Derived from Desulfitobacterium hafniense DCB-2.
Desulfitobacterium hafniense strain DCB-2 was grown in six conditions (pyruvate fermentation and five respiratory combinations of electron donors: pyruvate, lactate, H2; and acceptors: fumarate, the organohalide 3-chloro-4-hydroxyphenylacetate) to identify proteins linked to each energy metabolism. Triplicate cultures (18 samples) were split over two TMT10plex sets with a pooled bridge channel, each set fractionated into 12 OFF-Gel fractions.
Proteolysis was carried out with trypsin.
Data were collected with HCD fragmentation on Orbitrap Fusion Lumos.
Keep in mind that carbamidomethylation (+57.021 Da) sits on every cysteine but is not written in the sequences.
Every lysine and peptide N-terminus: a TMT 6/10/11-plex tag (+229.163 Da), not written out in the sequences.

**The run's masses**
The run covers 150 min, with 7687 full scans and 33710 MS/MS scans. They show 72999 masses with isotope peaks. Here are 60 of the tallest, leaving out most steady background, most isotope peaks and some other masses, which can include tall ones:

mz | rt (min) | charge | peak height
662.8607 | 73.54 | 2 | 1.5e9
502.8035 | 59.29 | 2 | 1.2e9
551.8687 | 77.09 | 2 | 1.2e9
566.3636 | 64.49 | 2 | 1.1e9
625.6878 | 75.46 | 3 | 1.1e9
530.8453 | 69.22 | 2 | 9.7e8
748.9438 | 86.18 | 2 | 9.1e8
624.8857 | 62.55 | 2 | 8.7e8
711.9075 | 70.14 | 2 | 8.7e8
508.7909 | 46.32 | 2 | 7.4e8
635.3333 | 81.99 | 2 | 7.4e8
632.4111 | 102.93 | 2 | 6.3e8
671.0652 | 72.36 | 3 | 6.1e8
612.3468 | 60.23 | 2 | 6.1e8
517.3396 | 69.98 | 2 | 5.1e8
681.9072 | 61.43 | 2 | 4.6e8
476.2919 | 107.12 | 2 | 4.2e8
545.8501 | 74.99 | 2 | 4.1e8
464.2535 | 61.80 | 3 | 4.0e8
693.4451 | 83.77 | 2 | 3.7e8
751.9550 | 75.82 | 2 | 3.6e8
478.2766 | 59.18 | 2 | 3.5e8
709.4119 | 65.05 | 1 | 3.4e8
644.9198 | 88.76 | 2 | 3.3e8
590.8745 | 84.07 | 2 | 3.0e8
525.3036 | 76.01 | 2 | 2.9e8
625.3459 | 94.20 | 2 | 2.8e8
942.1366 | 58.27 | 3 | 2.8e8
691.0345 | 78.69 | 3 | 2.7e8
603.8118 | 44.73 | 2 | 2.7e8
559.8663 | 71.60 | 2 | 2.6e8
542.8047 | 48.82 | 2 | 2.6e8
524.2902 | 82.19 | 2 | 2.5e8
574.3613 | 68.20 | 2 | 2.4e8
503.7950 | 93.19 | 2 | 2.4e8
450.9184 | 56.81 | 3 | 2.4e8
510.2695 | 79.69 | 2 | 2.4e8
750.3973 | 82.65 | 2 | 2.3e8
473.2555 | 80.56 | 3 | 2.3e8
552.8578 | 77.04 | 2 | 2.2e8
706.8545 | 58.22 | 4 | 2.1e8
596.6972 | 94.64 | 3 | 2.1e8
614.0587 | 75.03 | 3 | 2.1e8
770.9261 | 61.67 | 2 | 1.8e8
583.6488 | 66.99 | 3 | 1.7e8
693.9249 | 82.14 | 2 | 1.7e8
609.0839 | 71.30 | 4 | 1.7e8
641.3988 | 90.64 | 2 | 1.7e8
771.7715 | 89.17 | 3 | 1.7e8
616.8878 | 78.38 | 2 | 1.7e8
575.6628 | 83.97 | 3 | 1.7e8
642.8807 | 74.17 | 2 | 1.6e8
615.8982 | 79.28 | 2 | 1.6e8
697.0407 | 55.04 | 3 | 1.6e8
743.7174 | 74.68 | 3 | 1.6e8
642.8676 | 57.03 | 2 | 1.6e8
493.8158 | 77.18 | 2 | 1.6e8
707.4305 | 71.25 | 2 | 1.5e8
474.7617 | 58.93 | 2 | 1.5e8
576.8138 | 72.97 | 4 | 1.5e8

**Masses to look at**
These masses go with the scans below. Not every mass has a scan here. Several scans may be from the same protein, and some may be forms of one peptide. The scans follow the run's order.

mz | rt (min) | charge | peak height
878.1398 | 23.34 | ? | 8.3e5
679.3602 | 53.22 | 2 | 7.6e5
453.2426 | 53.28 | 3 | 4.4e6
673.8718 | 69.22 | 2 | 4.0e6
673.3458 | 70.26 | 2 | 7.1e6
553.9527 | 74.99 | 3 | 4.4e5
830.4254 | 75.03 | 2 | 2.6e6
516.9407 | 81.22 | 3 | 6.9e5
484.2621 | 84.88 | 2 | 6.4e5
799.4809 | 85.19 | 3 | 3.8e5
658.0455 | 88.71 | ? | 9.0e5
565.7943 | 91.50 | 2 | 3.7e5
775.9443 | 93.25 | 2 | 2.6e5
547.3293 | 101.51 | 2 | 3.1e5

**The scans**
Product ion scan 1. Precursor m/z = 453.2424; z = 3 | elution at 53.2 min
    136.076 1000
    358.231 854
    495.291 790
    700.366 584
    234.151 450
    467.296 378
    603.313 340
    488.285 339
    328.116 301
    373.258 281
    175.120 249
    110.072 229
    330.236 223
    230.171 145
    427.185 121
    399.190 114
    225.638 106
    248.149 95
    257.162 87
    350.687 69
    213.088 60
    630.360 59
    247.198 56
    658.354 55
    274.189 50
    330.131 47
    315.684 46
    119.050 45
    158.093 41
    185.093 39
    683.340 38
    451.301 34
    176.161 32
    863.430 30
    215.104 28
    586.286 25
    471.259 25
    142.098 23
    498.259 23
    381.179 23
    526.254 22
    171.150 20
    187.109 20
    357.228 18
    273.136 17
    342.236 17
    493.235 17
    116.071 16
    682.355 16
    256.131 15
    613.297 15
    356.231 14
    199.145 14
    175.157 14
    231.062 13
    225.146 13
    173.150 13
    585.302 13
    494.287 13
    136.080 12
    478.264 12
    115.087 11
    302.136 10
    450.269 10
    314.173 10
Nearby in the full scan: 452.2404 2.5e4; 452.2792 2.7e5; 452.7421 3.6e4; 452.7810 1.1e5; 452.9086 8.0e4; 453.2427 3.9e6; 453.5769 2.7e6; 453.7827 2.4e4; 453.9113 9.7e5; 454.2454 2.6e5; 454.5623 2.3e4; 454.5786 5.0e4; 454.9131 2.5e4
Fragment assignments:
m/z 175.120: y1 +R
m/z 274.189: y2 +V
m/z 373.258: y3 +V
m/z 488.285: y4 +D
m/z 603.313: y5 +D
m/z 700.366: y6 +P
m/z 350.687: y6²⁺
m/z 863.430: y7 +Y
m/z 358.231: b1 +Q
m/z 495.291: b2 +H
m/z 248.149: b2²⁺
m/z 658.354: b3 +Y
m/z 493.235: b6²⁺ +PDD
m/z 158.093: y1-NH3
m/z 257.162: y2-NH3
m/z 356.231: y3-NH3
m/z 471.259: y4-NH3
m/z 585.302: y5-H2O
m/z 586.286: y5-NH3
m/z 682.355: y6-H2O
m/z 683.340: y6-NH3
m/z 478.264: b2-NH3
m/z 330.236: a1
m/z 467.296: a2
m/z 630.360: a3
m/z 171.150: int. VV-CO
m/z 185.093: int. PD-CO
m/z 187.109: int. DV-CO
m/z 199.145: int. VV
m/z 213.088: int. PD
m/z 215.104: int. DV
m/z 231.062: int. DD
m/z 314.173: int. DVV
m/z 328.116: int. PDD
m/z 330.131: int. DDV
m/z 427.185: int. PDDV
m/z 526.254: int. PDDVV
m/z 110.072: immonium H
m/z 136.076: immonium Y
m/z 230.171: tag ion
Assignment: QHYPDDVVR
Estimated confidence: very strong, 99%
Protein: Acetyl-CoA carboxylase, biotin carboxyl carrier protein (Dhaf_3508, B8FQ65)

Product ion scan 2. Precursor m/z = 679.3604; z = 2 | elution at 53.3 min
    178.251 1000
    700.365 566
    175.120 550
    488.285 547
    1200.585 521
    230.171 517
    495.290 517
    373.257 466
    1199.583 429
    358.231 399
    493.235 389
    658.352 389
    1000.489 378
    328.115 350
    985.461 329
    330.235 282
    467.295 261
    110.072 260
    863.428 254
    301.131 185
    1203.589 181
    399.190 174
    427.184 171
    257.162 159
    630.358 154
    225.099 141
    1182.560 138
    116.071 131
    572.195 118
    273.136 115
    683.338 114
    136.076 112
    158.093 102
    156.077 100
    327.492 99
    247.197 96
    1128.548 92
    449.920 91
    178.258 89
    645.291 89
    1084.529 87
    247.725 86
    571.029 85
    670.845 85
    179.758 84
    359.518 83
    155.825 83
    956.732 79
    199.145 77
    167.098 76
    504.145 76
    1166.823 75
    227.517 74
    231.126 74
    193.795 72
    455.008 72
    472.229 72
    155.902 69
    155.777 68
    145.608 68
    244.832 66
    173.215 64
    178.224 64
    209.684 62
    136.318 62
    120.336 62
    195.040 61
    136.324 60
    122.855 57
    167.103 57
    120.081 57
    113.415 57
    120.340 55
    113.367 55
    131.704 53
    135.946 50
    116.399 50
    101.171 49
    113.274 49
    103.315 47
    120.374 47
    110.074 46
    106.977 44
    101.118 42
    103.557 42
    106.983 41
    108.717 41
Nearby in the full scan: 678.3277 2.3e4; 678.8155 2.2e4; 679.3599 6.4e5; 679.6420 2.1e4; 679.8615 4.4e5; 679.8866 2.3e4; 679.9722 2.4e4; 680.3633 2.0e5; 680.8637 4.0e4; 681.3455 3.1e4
Same neutral mass as scan 1, at another charge and at about the same time. Recurring here: scan 1's b2, b3, b6²⁺, y1, y3, y4, y6 and y7.
Fragment assignments:
m/z 175.120: y1 +R
m/z 373.257: y3 +VV
m/z 488.285: y4 +D
m/z 700.365: y6 +PD
m/z 863.428: y7 +Y
m/z 1000.489: y8 +H
m/z 358.231: b1 +Q
m/z 495.290: b2 +H
m/z 658.352: b3 +Y
m/z 985.461: b6 +PDD
m/z 493.235: b6²⁺
m/z 1084.529: b7 +V
m/z 158.093: y1-NH3
m/z 257.162: y2-NH3
m/z 683.338: y6-NH3
m/z 330.235: a1
m/z 467.295: a2
m/z 630.358: a3
m/z 670.845: precursor-NH3²⁺
m/z 199.145: int. VV
m/z 273.136: int. HY-CO
m/z 301.131: int. HY
m/z 328.115: int. PDD
m/z 427.184: int. PDDV
m/z 110.072: immonium H
m/z 136.076: immonium Y
m/z 230.171: tag ion
Assignment: QHYPDDVVR
Estimated confidence: very strong, 99%
Protein: Acetyl-CoA carboxylase, biotin carboxyl carrier protein (Dhaf_3508, B8FQ65)

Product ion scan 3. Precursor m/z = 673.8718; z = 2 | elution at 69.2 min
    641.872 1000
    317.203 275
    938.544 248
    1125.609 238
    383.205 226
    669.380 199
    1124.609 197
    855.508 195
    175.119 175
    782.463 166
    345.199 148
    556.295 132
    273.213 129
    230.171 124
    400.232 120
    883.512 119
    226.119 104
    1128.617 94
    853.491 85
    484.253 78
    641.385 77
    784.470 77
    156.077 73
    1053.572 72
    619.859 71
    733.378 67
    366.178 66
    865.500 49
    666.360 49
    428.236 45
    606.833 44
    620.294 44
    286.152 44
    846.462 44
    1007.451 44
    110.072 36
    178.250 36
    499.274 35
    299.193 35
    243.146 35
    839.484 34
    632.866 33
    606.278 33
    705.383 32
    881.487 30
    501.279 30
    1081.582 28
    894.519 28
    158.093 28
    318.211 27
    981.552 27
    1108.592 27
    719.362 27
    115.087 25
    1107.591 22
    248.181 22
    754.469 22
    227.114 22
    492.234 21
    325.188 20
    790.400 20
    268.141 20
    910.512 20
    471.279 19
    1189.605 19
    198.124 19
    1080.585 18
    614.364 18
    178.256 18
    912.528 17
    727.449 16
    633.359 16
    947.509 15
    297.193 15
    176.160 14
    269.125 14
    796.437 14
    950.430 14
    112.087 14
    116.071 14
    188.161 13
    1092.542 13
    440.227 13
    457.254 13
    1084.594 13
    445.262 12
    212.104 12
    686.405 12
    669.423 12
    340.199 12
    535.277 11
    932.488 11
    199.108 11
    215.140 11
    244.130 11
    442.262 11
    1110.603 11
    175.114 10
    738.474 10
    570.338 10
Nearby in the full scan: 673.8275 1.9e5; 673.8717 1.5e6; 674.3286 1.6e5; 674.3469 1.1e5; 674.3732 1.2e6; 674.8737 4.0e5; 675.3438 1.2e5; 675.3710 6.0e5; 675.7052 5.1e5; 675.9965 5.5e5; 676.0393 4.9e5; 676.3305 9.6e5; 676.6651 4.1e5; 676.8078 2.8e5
Fragment assignments:
m/z 175.119: y1 +R
m/z 400.232: y3 +PQ
m/z 501.279: y4 +T
m/z 614.364: y5 +L
m/z 727.449: y6 +L
m/z 784.470: y7 +G
m/z 855.508: y8 +A
m/z 345.199: b1 +D
m/z 492.234: b2 +M[+15.9949]
m/z 620.294: b4 +AG
m/z 733.378: b5 +L
m/z 846.462: b6 +L
m/z 947.509: b7 +T
m/z 158.093: y1-NH3
m/z 286.152: y2-NH3
m/z 383.205: y3-NH3
m/z 484.253: y4-NH3
m/z 938.544: y9-CH4SO
m/z 428.236: b2-CH4SO
m/z 499.274: b3-CH4SO
m/z 556.295: b4-CH4SO
m/z 669.380: b5-CH4SO
m/z 782.463: b6-CH4SO
m/z 883.512: b7-CH4SO
m/z 317.203: a1
m/z 535.277: a3
m/z 705.383: a5
m/z 641.872: precursor-CH4SO²⁺
m/z 112.087: immonium R-NH3
m/z 230.171: tag ion
Assignment: DM[+15.9949]AGLLTPQR
Estimated confidence: very strong, 99%
Protein: Acetyl-CoA carboxylase, biotin carboxyl carrier protein (Dhaf_3508, B8FQ65)

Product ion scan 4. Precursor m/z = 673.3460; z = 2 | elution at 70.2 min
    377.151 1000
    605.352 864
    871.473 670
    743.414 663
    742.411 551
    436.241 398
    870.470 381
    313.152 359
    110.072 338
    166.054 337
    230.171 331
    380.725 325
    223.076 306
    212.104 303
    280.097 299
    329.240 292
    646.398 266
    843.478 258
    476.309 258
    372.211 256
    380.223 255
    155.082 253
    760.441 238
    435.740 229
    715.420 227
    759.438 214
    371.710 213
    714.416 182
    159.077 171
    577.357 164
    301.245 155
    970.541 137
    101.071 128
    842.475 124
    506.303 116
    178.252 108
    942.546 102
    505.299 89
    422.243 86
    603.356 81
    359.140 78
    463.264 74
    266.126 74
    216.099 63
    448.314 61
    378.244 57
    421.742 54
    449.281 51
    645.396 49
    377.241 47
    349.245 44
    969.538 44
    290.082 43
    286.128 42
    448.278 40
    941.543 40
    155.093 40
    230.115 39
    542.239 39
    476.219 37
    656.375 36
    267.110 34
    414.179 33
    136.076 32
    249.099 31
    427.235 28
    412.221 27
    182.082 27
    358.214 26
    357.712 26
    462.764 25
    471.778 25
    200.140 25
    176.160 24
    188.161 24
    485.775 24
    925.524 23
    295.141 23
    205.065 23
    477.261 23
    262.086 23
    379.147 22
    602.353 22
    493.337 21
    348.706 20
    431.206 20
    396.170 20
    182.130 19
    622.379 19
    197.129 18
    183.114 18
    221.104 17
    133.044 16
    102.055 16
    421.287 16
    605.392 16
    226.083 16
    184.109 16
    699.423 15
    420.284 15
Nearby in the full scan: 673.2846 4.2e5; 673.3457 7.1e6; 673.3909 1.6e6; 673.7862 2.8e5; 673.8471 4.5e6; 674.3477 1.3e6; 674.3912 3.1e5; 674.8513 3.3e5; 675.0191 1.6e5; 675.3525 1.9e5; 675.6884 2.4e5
Fragment assignments:
m/z 166.054: y1 +M[+15.9949]
m/z 223.076: y2 +G
m/z 280.097: y3 +G
m/z 377.151: y4 +P
m/z 476.219: y5 +V
m/z 329.240: b1 +V
m/z 476.309: b2 +F
m/z 605.352: b3 +E
m/z 742.411: b4 +H
m/z 870.470: b5 +Q
m/z 435.740: b5²⁺
m/z 969.538: b6 +V
m/z 159.077: y2-CH4SO
m/z 205.065: y2-H2O
m/z 216.099: y3-CH4SO
m/z 262.086: y3-H2O
m/z 313.152: y4-CH4SO
m/z 359.140: y4-H2O
m/z 412.221: y5-CH4SO
m/z 301.245: a1
m/z 448.314: a2
m/z 577.357: a3
m/z 714.416: a4
m/z 842.475: a5
m/z 941.543: a6
m/z 212.104: int. PGG
m/z 396.170: int. FEH-H2O
m/z 414.179: int. FEH
m/z 542.239: int. FEHQ
m/z 101.071: immonium Q
m/z 102.055: immonium E
m/z 110.072: immonium H
m/z 230.171: tag ion
Assignment: VFEHQVPGGM[+15.9949]
Estimated confidence: very strong, 99%
Protein: Acetyl-CoA carboxylase, biotin carboxyl carrier protein (Dhaf_3508, B8FQ65)

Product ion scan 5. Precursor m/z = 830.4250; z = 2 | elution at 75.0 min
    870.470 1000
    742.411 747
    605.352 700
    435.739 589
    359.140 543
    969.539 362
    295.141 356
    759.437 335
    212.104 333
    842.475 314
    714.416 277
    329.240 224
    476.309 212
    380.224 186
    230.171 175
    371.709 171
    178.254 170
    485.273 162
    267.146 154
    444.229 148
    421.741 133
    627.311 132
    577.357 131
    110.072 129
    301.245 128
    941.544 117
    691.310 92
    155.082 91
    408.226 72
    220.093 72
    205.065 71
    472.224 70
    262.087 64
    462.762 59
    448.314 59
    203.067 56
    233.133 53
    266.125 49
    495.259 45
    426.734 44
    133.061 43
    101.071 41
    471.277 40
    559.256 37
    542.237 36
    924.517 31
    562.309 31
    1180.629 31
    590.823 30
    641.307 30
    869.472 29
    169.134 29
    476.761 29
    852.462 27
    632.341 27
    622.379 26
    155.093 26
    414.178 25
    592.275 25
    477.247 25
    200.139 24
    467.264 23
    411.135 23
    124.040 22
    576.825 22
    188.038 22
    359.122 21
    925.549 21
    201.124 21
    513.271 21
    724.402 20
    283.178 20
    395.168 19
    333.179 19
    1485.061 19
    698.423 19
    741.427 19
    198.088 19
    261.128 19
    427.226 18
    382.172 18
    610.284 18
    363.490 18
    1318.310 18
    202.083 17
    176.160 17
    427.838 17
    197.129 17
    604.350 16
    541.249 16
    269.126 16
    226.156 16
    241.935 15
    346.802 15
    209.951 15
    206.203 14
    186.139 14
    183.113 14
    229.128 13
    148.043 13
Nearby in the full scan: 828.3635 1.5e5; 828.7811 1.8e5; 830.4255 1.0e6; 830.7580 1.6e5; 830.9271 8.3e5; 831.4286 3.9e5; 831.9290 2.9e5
Relative to scan 4, this peptide measures about 314.16 Da heavier. Shared peaks include that scan's b1, b2, b3, b4, b5 and b6. Shifted by that mass: scan 4's y4 to 691.310 (y7 here).
Fragment assignments:
m/z 133.061: y1 +N
m/z 220.093: y2 +S
m/z 333.179: y3 +I
m/z 691.310: y7
m/z 329.240: b1 +V
m/z 476.309: b2 +F
m/z 605.352: b3 +E
m/z 742.411: b4 +H
m/z 870.470: b5 +Q
m/z 969.539: b6 +V
m/z 485.273: b6²⁺
m/z 562.309: b8²⁺ +PG
m/z 1180.629: b9 +G
m/z 590.823: b9²⁺
m/z 202.083: y2-H2O
m/z 203.067: y2-NH3
m/z 627.311: y7-CH4SO
m/z 724.402: b4-H2O
m/z 852.462: b5-H2O
m/z 476.761: b6-NH3²⁺
m/z 301.245: a1
m/z 448.314: a2
m/z 577.357: a3
m/z 714.416: a4
m/z 842.475: a5
m/z 941.544: a6
m/z 155.082: int. PG
m/z 169.134: int. VP-CO
m/z 183.113: int. IS-H2O
m/z 197.129: int. VP
m/z 201.124: int. IS
m/z 205.065: int. GM[+15.9949]
m/z 212.104: int. PGG
m/z 233.133: int. M[+15.9949]I-CO
m/z 261.128: int. M[+15.9949]I
m/z 262.087: int. GGM[+15.9949]
m/z 266.125: int. HQ
m/z 359.140: int. PGGM[+15.9949]
m/z 395.168: int. EHQ
m/z 414.178: int. FEH
m/z 472.224: int. PGGM[+15.9949]I
m/z 542.237: int. FEHQ
m/z 559.256: int. PGGM[+15.9949]IS
m/z 101.071: immonium Q
m/z 110.072: immonium H
m/z 230.171: tag ion
Assignment: VFEHQVPGGM[+15.9949]ISN
Estimated confidence: very strong, 99%
Protein: Acetyl-CoA carboxylase, biotin carboxyl carrier protein (Dhaf_3508, B8FQ65)

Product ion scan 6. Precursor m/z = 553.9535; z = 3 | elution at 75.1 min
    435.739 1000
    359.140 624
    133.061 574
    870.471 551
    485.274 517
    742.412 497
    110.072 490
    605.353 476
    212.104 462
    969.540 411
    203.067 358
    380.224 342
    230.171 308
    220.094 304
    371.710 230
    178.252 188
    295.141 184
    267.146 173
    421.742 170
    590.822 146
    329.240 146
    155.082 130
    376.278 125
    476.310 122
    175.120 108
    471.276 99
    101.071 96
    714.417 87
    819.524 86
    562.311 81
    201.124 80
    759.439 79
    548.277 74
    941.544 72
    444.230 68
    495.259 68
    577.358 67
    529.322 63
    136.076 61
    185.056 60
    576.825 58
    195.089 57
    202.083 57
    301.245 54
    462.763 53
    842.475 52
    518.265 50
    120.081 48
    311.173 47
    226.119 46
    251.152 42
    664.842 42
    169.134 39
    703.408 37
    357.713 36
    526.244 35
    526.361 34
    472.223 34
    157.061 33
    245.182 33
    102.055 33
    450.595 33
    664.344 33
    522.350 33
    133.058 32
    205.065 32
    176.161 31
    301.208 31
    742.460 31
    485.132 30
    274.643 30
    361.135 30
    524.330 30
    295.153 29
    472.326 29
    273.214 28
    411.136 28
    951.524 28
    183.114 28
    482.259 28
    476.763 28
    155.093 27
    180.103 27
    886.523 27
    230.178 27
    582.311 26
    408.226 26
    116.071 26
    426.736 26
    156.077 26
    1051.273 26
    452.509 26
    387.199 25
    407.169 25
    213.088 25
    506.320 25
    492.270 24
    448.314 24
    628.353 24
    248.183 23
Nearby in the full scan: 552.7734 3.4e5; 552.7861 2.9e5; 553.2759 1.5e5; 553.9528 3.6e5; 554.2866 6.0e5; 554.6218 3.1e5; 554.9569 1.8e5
The same neutral mass as scan 5, at another charge and at about the same time. Recurring here: that scan's b4, b5, b6, b6²⁺, b8²⁺, b9²⁺, y1 and y2.
Fragment assignments:
m/z 133.061: y1 +N
m/z 220.094: y2 +S
m/z 329.240: b1 +V
m/z 476.310: b2 +F
m/z 605.353: b3 +E
m/z 742.412: b4 +H
m/z 371.710: b4²⁺
m/z 870.471: b5 +Q
m/z 435.739: b5²⁺
m/z 969.540: b6 +V
m/z 485.274: b6²⁺
m/z 562.311: b8²⁺ +PG
m/z 590.822: b9²⁺ +G
m/z 664.344: b10²⁺ +M[+15.9949]
m/z 202.083: y2-H2O
m/z 203.067: y2-NH3
m/z 426.736: b5-H2O²⁺
m/z 951.524: b6-H2O
m/z 476.763: b6-NH3²⁺
m/z 582.311: b9-NH3²⁺
m/z 301.245: a1
m/z 448.314: a2
m/z 577.358: a3
m/z 714.417: a4
m/z 842.475: a5
m/z 941.544: a6
m/z 548.277: precursor-NH3³⁺
m/z 155.082: int. PG
m/z 183.114: int. IS-H2O
m/z 201.124: int. IS
m/z 205.065: int. GM[+15.9949]
m/z 212.104: int. PGG
m/z 311.173: int. VPGG
m/z 359.140: int. PGGM[+15.9949]
m/z 472.223: int. PGGM[+15.9949]I
m/z 101.071: immonium Q
m/z 102.055: immonium E
m/z 110.072: immonium H
m/z 120.081: immonium F
m/z 230.171: tag ion
m/z 664.842: b10²⁺ 13C
Assignment: VFEHQVPGGM[+15.9949]ISN
Estimated confidence: very strong, 98%
Protein: Acetyl-CoA carboxylase, biotin carboxyl carrier protein (Dhaf_3508, B8FQ65)

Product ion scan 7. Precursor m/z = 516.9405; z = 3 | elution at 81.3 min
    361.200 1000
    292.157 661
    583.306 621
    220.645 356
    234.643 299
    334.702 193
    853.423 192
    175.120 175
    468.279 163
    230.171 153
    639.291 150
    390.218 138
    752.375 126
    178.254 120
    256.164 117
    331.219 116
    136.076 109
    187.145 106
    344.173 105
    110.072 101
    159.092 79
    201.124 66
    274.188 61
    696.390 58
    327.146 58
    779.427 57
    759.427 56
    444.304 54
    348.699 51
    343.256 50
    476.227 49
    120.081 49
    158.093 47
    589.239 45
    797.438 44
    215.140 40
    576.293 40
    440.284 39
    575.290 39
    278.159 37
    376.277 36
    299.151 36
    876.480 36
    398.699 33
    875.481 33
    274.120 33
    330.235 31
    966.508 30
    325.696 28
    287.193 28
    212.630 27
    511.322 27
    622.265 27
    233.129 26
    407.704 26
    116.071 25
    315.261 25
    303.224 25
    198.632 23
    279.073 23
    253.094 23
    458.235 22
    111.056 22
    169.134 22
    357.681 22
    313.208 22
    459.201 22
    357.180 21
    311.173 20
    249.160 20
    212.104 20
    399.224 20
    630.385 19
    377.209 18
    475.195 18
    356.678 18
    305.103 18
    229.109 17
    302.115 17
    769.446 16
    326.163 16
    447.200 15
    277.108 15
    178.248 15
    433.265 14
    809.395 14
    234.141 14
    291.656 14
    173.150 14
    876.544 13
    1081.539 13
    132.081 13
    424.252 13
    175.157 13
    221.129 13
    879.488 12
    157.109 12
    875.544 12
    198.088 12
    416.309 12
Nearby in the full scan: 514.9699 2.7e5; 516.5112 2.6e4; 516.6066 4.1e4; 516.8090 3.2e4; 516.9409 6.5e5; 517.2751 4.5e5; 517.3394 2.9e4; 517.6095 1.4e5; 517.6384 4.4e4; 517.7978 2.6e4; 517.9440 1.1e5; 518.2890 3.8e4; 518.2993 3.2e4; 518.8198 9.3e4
Fragment assignments:
m/z 175.120: y1 +R
m/z 361.200: y2 +W
m/z 476.227: y3 +D
m/z 639.291: y4 +Y
m/z 752.375: y5 +I
m/z 853.423: y6 +T
m/z 966.508: y7 +I
m/z 1081.539: y8 +D
m/z 331.219: b1 +T
m/z 468.279: b2 +H
m/z 234.643: b2²⁺
m/z 583.306: b3 +D
m/z 292.157: b3²⁺
m/z 696.390: b4 +I
m/z 348.699: b4²⁺
m/z 797.438: b5 +T
m/z 399.224: b5²⁺
m/z 157.109: y1-H2O
m/z 158.093: y1-NH3
m/z 344.173: y2-NH3
m/z 459.201: y3-NH3
m/z 622.265: y4-NH3
m/z 779.427: b5-H2O
m/z 390.218: b5-H2O²⁺
m/z 303.224: a1
m/z 440.284: a2
m/z 769.446: a5
m/z 187.145: int. IT-CO
m/z 215.140: int. IT
m/z 253.094: int. HD
m/z 274.120: int. DW-CO
m/z 302.115: int. DW
m/z 110.072: immonium H
m/z 136.076: immonium Y
m/z 159.092: immonium W
m/z 230.171: tag ion
Assignment: THDITIYDWR
Estimated confidence: very strong, 99%
Protein: Helicase (Dhaf_1963, B8FR88)

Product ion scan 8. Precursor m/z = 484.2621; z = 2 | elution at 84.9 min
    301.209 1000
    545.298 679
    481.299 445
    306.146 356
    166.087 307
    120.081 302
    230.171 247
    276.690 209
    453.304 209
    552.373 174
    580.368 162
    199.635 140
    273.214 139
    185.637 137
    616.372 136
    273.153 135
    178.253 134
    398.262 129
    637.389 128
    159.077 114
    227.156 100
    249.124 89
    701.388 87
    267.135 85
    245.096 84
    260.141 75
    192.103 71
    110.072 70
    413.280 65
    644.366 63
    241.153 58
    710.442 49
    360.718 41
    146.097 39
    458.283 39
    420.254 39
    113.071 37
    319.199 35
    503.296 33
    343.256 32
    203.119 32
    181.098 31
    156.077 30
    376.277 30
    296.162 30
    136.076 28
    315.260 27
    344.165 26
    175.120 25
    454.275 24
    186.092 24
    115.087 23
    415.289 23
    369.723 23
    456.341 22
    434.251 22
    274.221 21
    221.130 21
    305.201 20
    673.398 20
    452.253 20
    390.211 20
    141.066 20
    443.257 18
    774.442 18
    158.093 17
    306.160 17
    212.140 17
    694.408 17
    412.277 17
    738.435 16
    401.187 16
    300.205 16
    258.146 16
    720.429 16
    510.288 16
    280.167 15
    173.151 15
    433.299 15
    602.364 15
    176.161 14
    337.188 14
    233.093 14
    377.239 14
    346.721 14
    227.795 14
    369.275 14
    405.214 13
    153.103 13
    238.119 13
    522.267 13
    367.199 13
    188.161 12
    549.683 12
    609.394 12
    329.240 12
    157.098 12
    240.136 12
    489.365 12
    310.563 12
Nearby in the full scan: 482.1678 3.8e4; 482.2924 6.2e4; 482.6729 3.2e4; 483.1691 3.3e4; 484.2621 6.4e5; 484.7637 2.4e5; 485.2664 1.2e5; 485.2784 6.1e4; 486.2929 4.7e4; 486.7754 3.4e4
Fragment assignments:
m/z 166.087: y1 +F
m/z 267.135: y2 +T
m/z 301.209: b1 +A
m/z 398.262: b2 +P
m/z 545.298: b3 +M[+15.9949]
m/z 644.366: b4 +V
m/z 701.388: b5 +G
m/z 249.124: y2-H2O
m/z 306.146: y3-H2O
m/z 405.214: y4-H2O
m/z 481.299: b3-CH4SO
m/z 580.368: b4-CH4SO
m/z 637.389: b5-CH4SO
m/z 738.435: b6-CH4SO
m/z 273.214: a1
m/z 616.372: a4
m/z 673.398: a5
m/z 141.066: int. GT-H2O
m/z 157.098: int. VG
m/z 159.077: int. GT
m/z 240.136: int. VGT-H2O
m/z 245.096: int. PM[+15.9949]
m/z 258.146: int. VGT
m/z 344.165: int. PM[+15.9949]V
m/z 401.187: int. PM[+15.9949]VG
m/z 120.081: immonium F
m/z 230.171: tag ion
Assignment: APM[+15.9949]VGTF
Estimated confidence: very strong, 99%
Protein: Acetyl-CoA carboxylase, biotin carboxyl carrier protein (Dhaf_3508, B8FQ65)

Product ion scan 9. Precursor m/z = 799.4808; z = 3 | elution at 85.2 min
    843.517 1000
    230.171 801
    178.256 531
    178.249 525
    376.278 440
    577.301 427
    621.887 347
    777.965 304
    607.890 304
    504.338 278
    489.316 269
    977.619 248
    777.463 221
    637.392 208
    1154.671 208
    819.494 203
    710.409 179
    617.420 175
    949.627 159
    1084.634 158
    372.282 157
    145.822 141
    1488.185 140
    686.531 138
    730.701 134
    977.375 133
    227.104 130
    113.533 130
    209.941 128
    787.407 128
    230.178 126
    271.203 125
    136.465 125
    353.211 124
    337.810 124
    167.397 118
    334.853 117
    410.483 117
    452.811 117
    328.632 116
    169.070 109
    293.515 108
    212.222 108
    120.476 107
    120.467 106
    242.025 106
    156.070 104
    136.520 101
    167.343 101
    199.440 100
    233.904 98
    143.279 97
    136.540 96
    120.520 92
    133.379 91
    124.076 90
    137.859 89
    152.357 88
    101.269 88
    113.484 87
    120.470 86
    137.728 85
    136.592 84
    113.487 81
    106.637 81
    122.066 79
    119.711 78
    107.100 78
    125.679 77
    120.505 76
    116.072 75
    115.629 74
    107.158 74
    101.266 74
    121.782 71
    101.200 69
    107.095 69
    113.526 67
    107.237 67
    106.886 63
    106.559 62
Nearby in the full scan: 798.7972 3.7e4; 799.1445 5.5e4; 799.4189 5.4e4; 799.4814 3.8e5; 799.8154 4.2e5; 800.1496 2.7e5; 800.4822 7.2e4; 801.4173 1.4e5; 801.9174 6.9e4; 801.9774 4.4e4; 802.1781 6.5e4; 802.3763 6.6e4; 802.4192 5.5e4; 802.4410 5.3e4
Fragment assignments:
m/z 376.278: y1 +K
m/z 504.338: y2 +Q
m/z 617.420: y3 +I
m/z 843.517: y5 +PE
m/z 1154.671: y8 +PVD
m/z 710.409: y11²⁺ +PPA
m/z 977.619: b5
m/z 489.316: b5²⁺
m/z 621.887: b8²⁺ +PPA
m/z 777.463: b11²⁺ +PVD
m/z 372.282: a2
m/z 949.627: a5
m/z 577.301: int. PPAPVD
m/z 230.171: tag ion
m/z 777.965: b11²⁺ 13C
Assignment: GLYGKPPAPVDPEIQK
Estimated confidence: strong, 90%
Protein: Acetyl-CoA carboxylase, biotin carboxyl carrier protein (Dhaf_3508, B8FQ65)

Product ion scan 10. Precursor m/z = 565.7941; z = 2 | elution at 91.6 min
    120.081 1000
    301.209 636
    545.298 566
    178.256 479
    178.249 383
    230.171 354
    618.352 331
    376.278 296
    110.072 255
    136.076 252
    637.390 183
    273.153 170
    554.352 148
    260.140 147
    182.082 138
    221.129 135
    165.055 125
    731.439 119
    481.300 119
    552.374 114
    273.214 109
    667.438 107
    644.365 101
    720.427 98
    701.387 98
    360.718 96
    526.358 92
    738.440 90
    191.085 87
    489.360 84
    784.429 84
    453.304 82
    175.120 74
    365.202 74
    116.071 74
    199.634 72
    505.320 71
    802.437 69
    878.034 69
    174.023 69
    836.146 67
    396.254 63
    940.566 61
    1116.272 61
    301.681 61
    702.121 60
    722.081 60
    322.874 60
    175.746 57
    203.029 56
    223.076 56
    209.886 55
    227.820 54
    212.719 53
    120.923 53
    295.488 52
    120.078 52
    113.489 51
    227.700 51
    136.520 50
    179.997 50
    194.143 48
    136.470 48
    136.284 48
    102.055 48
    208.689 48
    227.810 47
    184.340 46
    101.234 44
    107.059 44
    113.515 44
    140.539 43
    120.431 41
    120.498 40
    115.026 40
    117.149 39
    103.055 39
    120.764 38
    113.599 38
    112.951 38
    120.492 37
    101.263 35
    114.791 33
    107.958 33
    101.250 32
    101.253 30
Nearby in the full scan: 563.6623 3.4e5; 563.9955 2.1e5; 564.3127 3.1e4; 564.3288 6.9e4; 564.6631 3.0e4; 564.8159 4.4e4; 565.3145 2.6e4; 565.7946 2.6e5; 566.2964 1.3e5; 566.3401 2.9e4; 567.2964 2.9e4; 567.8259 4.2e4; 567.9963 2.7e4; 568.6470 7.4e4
Relative to scan 8, the neutral mass is about 163.06 Da heavier. The peaks in common include scan 8's b1, b3, b4 and b5.
Fragment assignments:
m/z 182.082: y1 +Y
m/z 301.209: b1 +A
m/z 545.298: b3 +PM[+15.9949]
m/z 644.365: b4 +V
m/z 701.387: b5 +G
m/z 802.437: b6 +T
m/z 481.300: b3-CH4SO
m/z 637.390: b5-CH4SO
m/z 738.440: b6-CH4SO
m/z 784.429: b6-H2O
m/z 273.214: a1
m/z 120.081: immonium F
m/z 136.076: immonium Y
m/z 230.171: tag ion
Assignment: APM[+15.9949]VGTFY
Estimated confidence: strong, 95%
Protein: Acetyl-CoA carboxylase, biotin carboxyl carrier protein (Dhaf_3508, B8FQ65)

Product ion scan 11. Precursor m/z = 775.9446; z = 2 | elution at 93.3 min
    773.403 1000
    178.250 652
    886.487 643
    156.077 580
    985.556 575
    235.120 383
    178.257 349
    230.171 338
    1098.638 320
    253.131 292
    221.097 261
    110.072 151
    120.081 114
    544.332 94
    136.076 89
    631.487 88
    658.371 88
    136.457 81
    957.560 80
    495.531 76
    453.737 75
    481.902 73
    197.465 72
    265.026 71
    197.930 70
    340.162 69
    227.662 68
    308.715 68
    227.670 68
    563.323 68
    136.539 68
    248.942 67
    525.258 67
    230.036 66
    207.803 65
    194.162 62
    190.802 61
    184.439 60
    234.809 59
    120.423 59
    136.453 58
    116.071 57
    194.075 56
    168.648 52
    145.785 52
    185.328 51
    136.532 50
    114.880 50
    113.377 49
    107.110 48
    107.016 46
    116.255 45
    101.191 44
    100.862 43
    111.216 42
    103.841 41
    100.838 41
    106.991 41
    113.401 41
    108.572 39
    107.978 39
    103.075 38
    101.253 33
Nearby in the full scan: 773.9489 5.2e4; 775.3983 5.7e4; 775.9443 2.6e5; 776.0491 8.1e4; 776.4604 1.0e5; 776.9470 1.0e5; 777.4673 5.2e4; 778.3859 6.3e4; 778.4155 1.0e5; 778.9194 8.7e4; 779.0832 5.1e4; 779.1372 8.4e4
Fragment assignments:
m/z 156.077: y1 +H
m/z 253.131: y2 +P
m/z 340.162: y3 +S
m/z 544.332: b3 +LSN
m/z 658.371: b4 +N
m/z 773.403: b5 +D
m/z 886.487: b6 +I
m/z 985.556: b7 +V
m/z 1098.638: b8 +I
m/z 235.120: y2-H2O
m/z 957.560: a7
m/z 110.072: immonium H
m/z 230.171: tag ion
Assignment: LSNNDIVIISPH
Estimated confidence: very strong, 99%
Protein: Helicase (Dhaf_1963, B8FR88)

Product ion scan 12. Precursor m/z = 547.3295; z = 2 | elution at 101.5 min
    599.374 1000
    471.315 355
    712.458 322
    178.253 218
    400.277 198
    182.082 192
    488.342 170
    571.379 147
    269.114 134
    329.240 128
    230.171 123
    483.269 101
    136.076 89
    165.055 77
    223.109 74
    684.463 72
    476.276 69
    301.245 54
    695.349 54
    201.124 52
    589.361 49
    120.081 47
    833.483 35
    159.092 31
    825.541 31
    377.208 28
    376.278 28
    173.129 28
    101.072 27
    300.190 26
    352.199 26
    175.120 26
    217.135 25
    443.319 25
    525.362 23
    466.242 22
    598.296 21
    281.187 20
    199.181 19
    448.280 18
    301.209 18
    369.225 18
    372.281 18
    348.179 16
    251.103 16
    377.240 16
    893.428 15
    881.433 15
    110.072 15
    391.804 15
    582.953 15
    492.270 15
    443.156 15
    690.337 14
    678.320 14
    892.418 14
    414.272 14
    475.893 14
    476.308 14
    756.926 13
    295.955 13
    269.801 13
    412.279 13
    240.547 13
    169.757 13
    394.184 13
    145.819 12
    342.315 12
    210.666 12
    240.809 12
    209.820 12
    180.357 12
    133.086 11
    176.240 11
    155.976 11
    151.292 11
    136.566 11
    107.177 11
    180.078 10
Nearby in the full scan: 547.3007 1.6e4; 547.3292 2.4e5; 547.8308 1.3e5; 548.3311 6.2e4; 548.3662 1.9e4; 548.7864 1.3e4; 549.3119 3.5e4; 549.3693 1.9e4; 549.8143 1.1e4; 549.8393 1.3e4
Fragment assignments:
m/z 182.082: y1 +Y
m/z 269.114: y2 +S
m/z 329.240: b1 +V
m/z 400.277: b2 +A
m/z 471.315: b3 +A
m/z 599.374: b4 +Q
m/z 712.458: b5 +I
m/z 825.541: b6 +L
m/z 251.103: y2-H2O
m/z 301.245: a1
m/z 372.281: a2
m/z 443.319: a3
m/z 571.379: a4
m/z 684.463: a5
m/z 173.129: int. LS-CO
m/z 201.124: int. LS
m/z 101.072: immonium Q
m/z 136.076: immonium Y
m/z 230.171: tag ion
Assignment: VAAQILSY
Estimated confidence: very strong, 99%
Protein: Uncharacterized protein (Dhaf_4385, B8FVI8)

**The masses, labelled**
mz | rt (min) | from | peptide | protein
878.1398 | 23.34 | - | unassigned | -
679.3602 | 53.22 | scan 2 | QHYPDDVVR | Acetyl-CoA carboxylase, biotin carboxyl carrier protein (B8FQ65)
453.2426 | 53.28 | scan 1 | QHYPDDVVR | Acetyl-CoA carboxylase, biotin carboxyl carrier protein (B8FQ65)
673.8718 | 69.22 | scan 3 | DM[+15.9949]AGLLTPQR | Acetyl-CoA carboxylase, biotin carboxyl carrier protein (B8FQ65)
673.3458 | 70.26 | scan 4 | VFEHQVPGGM[+15.9949] | Acetyl-CoA carboxylase, biotin carboxyl carrier protein (B8FQ65)
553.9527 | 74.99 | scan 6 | VFEHQVPGGM[+15.9949]ISN | Acetyl-CoA carboxylase, biotin carboxyl carrier protein (B8FQ65)
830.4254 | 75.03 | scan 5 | VFEHQVPGGM[+15.9949]ISN | Acetyl-CoA carboxylase, biotin carboxyl carrier protein (B8FQ65)
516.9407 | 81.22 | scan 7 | THDITIYDWR | Helicase (B8FR88)
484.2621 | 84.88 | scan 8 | APM[+15.9949]VGTF | Acetyl-CoA carboxylase, biotin carboxyl carrier protein (B8FQ65)
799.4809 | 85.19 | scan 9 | GLYGKPPAPVDPEIQK | Acetyl-CoA carboxylase, biotin carboxyl carrier protein (B8FQ65)
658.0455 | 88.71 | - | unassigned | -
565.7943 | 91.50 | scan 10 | APM[+15.9949]VGTFY | Acetyl-CoA carboxylase, biotin carboxyl carrier protein (B8FQ65)
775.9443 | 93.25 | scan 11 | LSNNDIVIISPH | Helicase (B8FR88)
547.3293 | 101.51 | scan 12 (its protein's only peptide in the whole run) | VAAQILSY | Uncharacterized protein (B8FVI8) (rests on one peptide)

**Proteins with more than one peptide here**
- Scans 1, 2, 3, 4, 5, 6, 8, 9 and 10: 7 peptides of Acetyl-CoA carboxylase, biotin carboxyl carrier protein (Dhaf_3508, B8FQ65). These scans cover residues 91-99, 175-184, 291-303, 371-386 and 550-557 of its 621 residues.
- Scans 7 and 11: 2 peptides of Helicase (Dhaf_1963, B8FR88). These scans cover residues 126-135 and 256-267 of its 748 residues.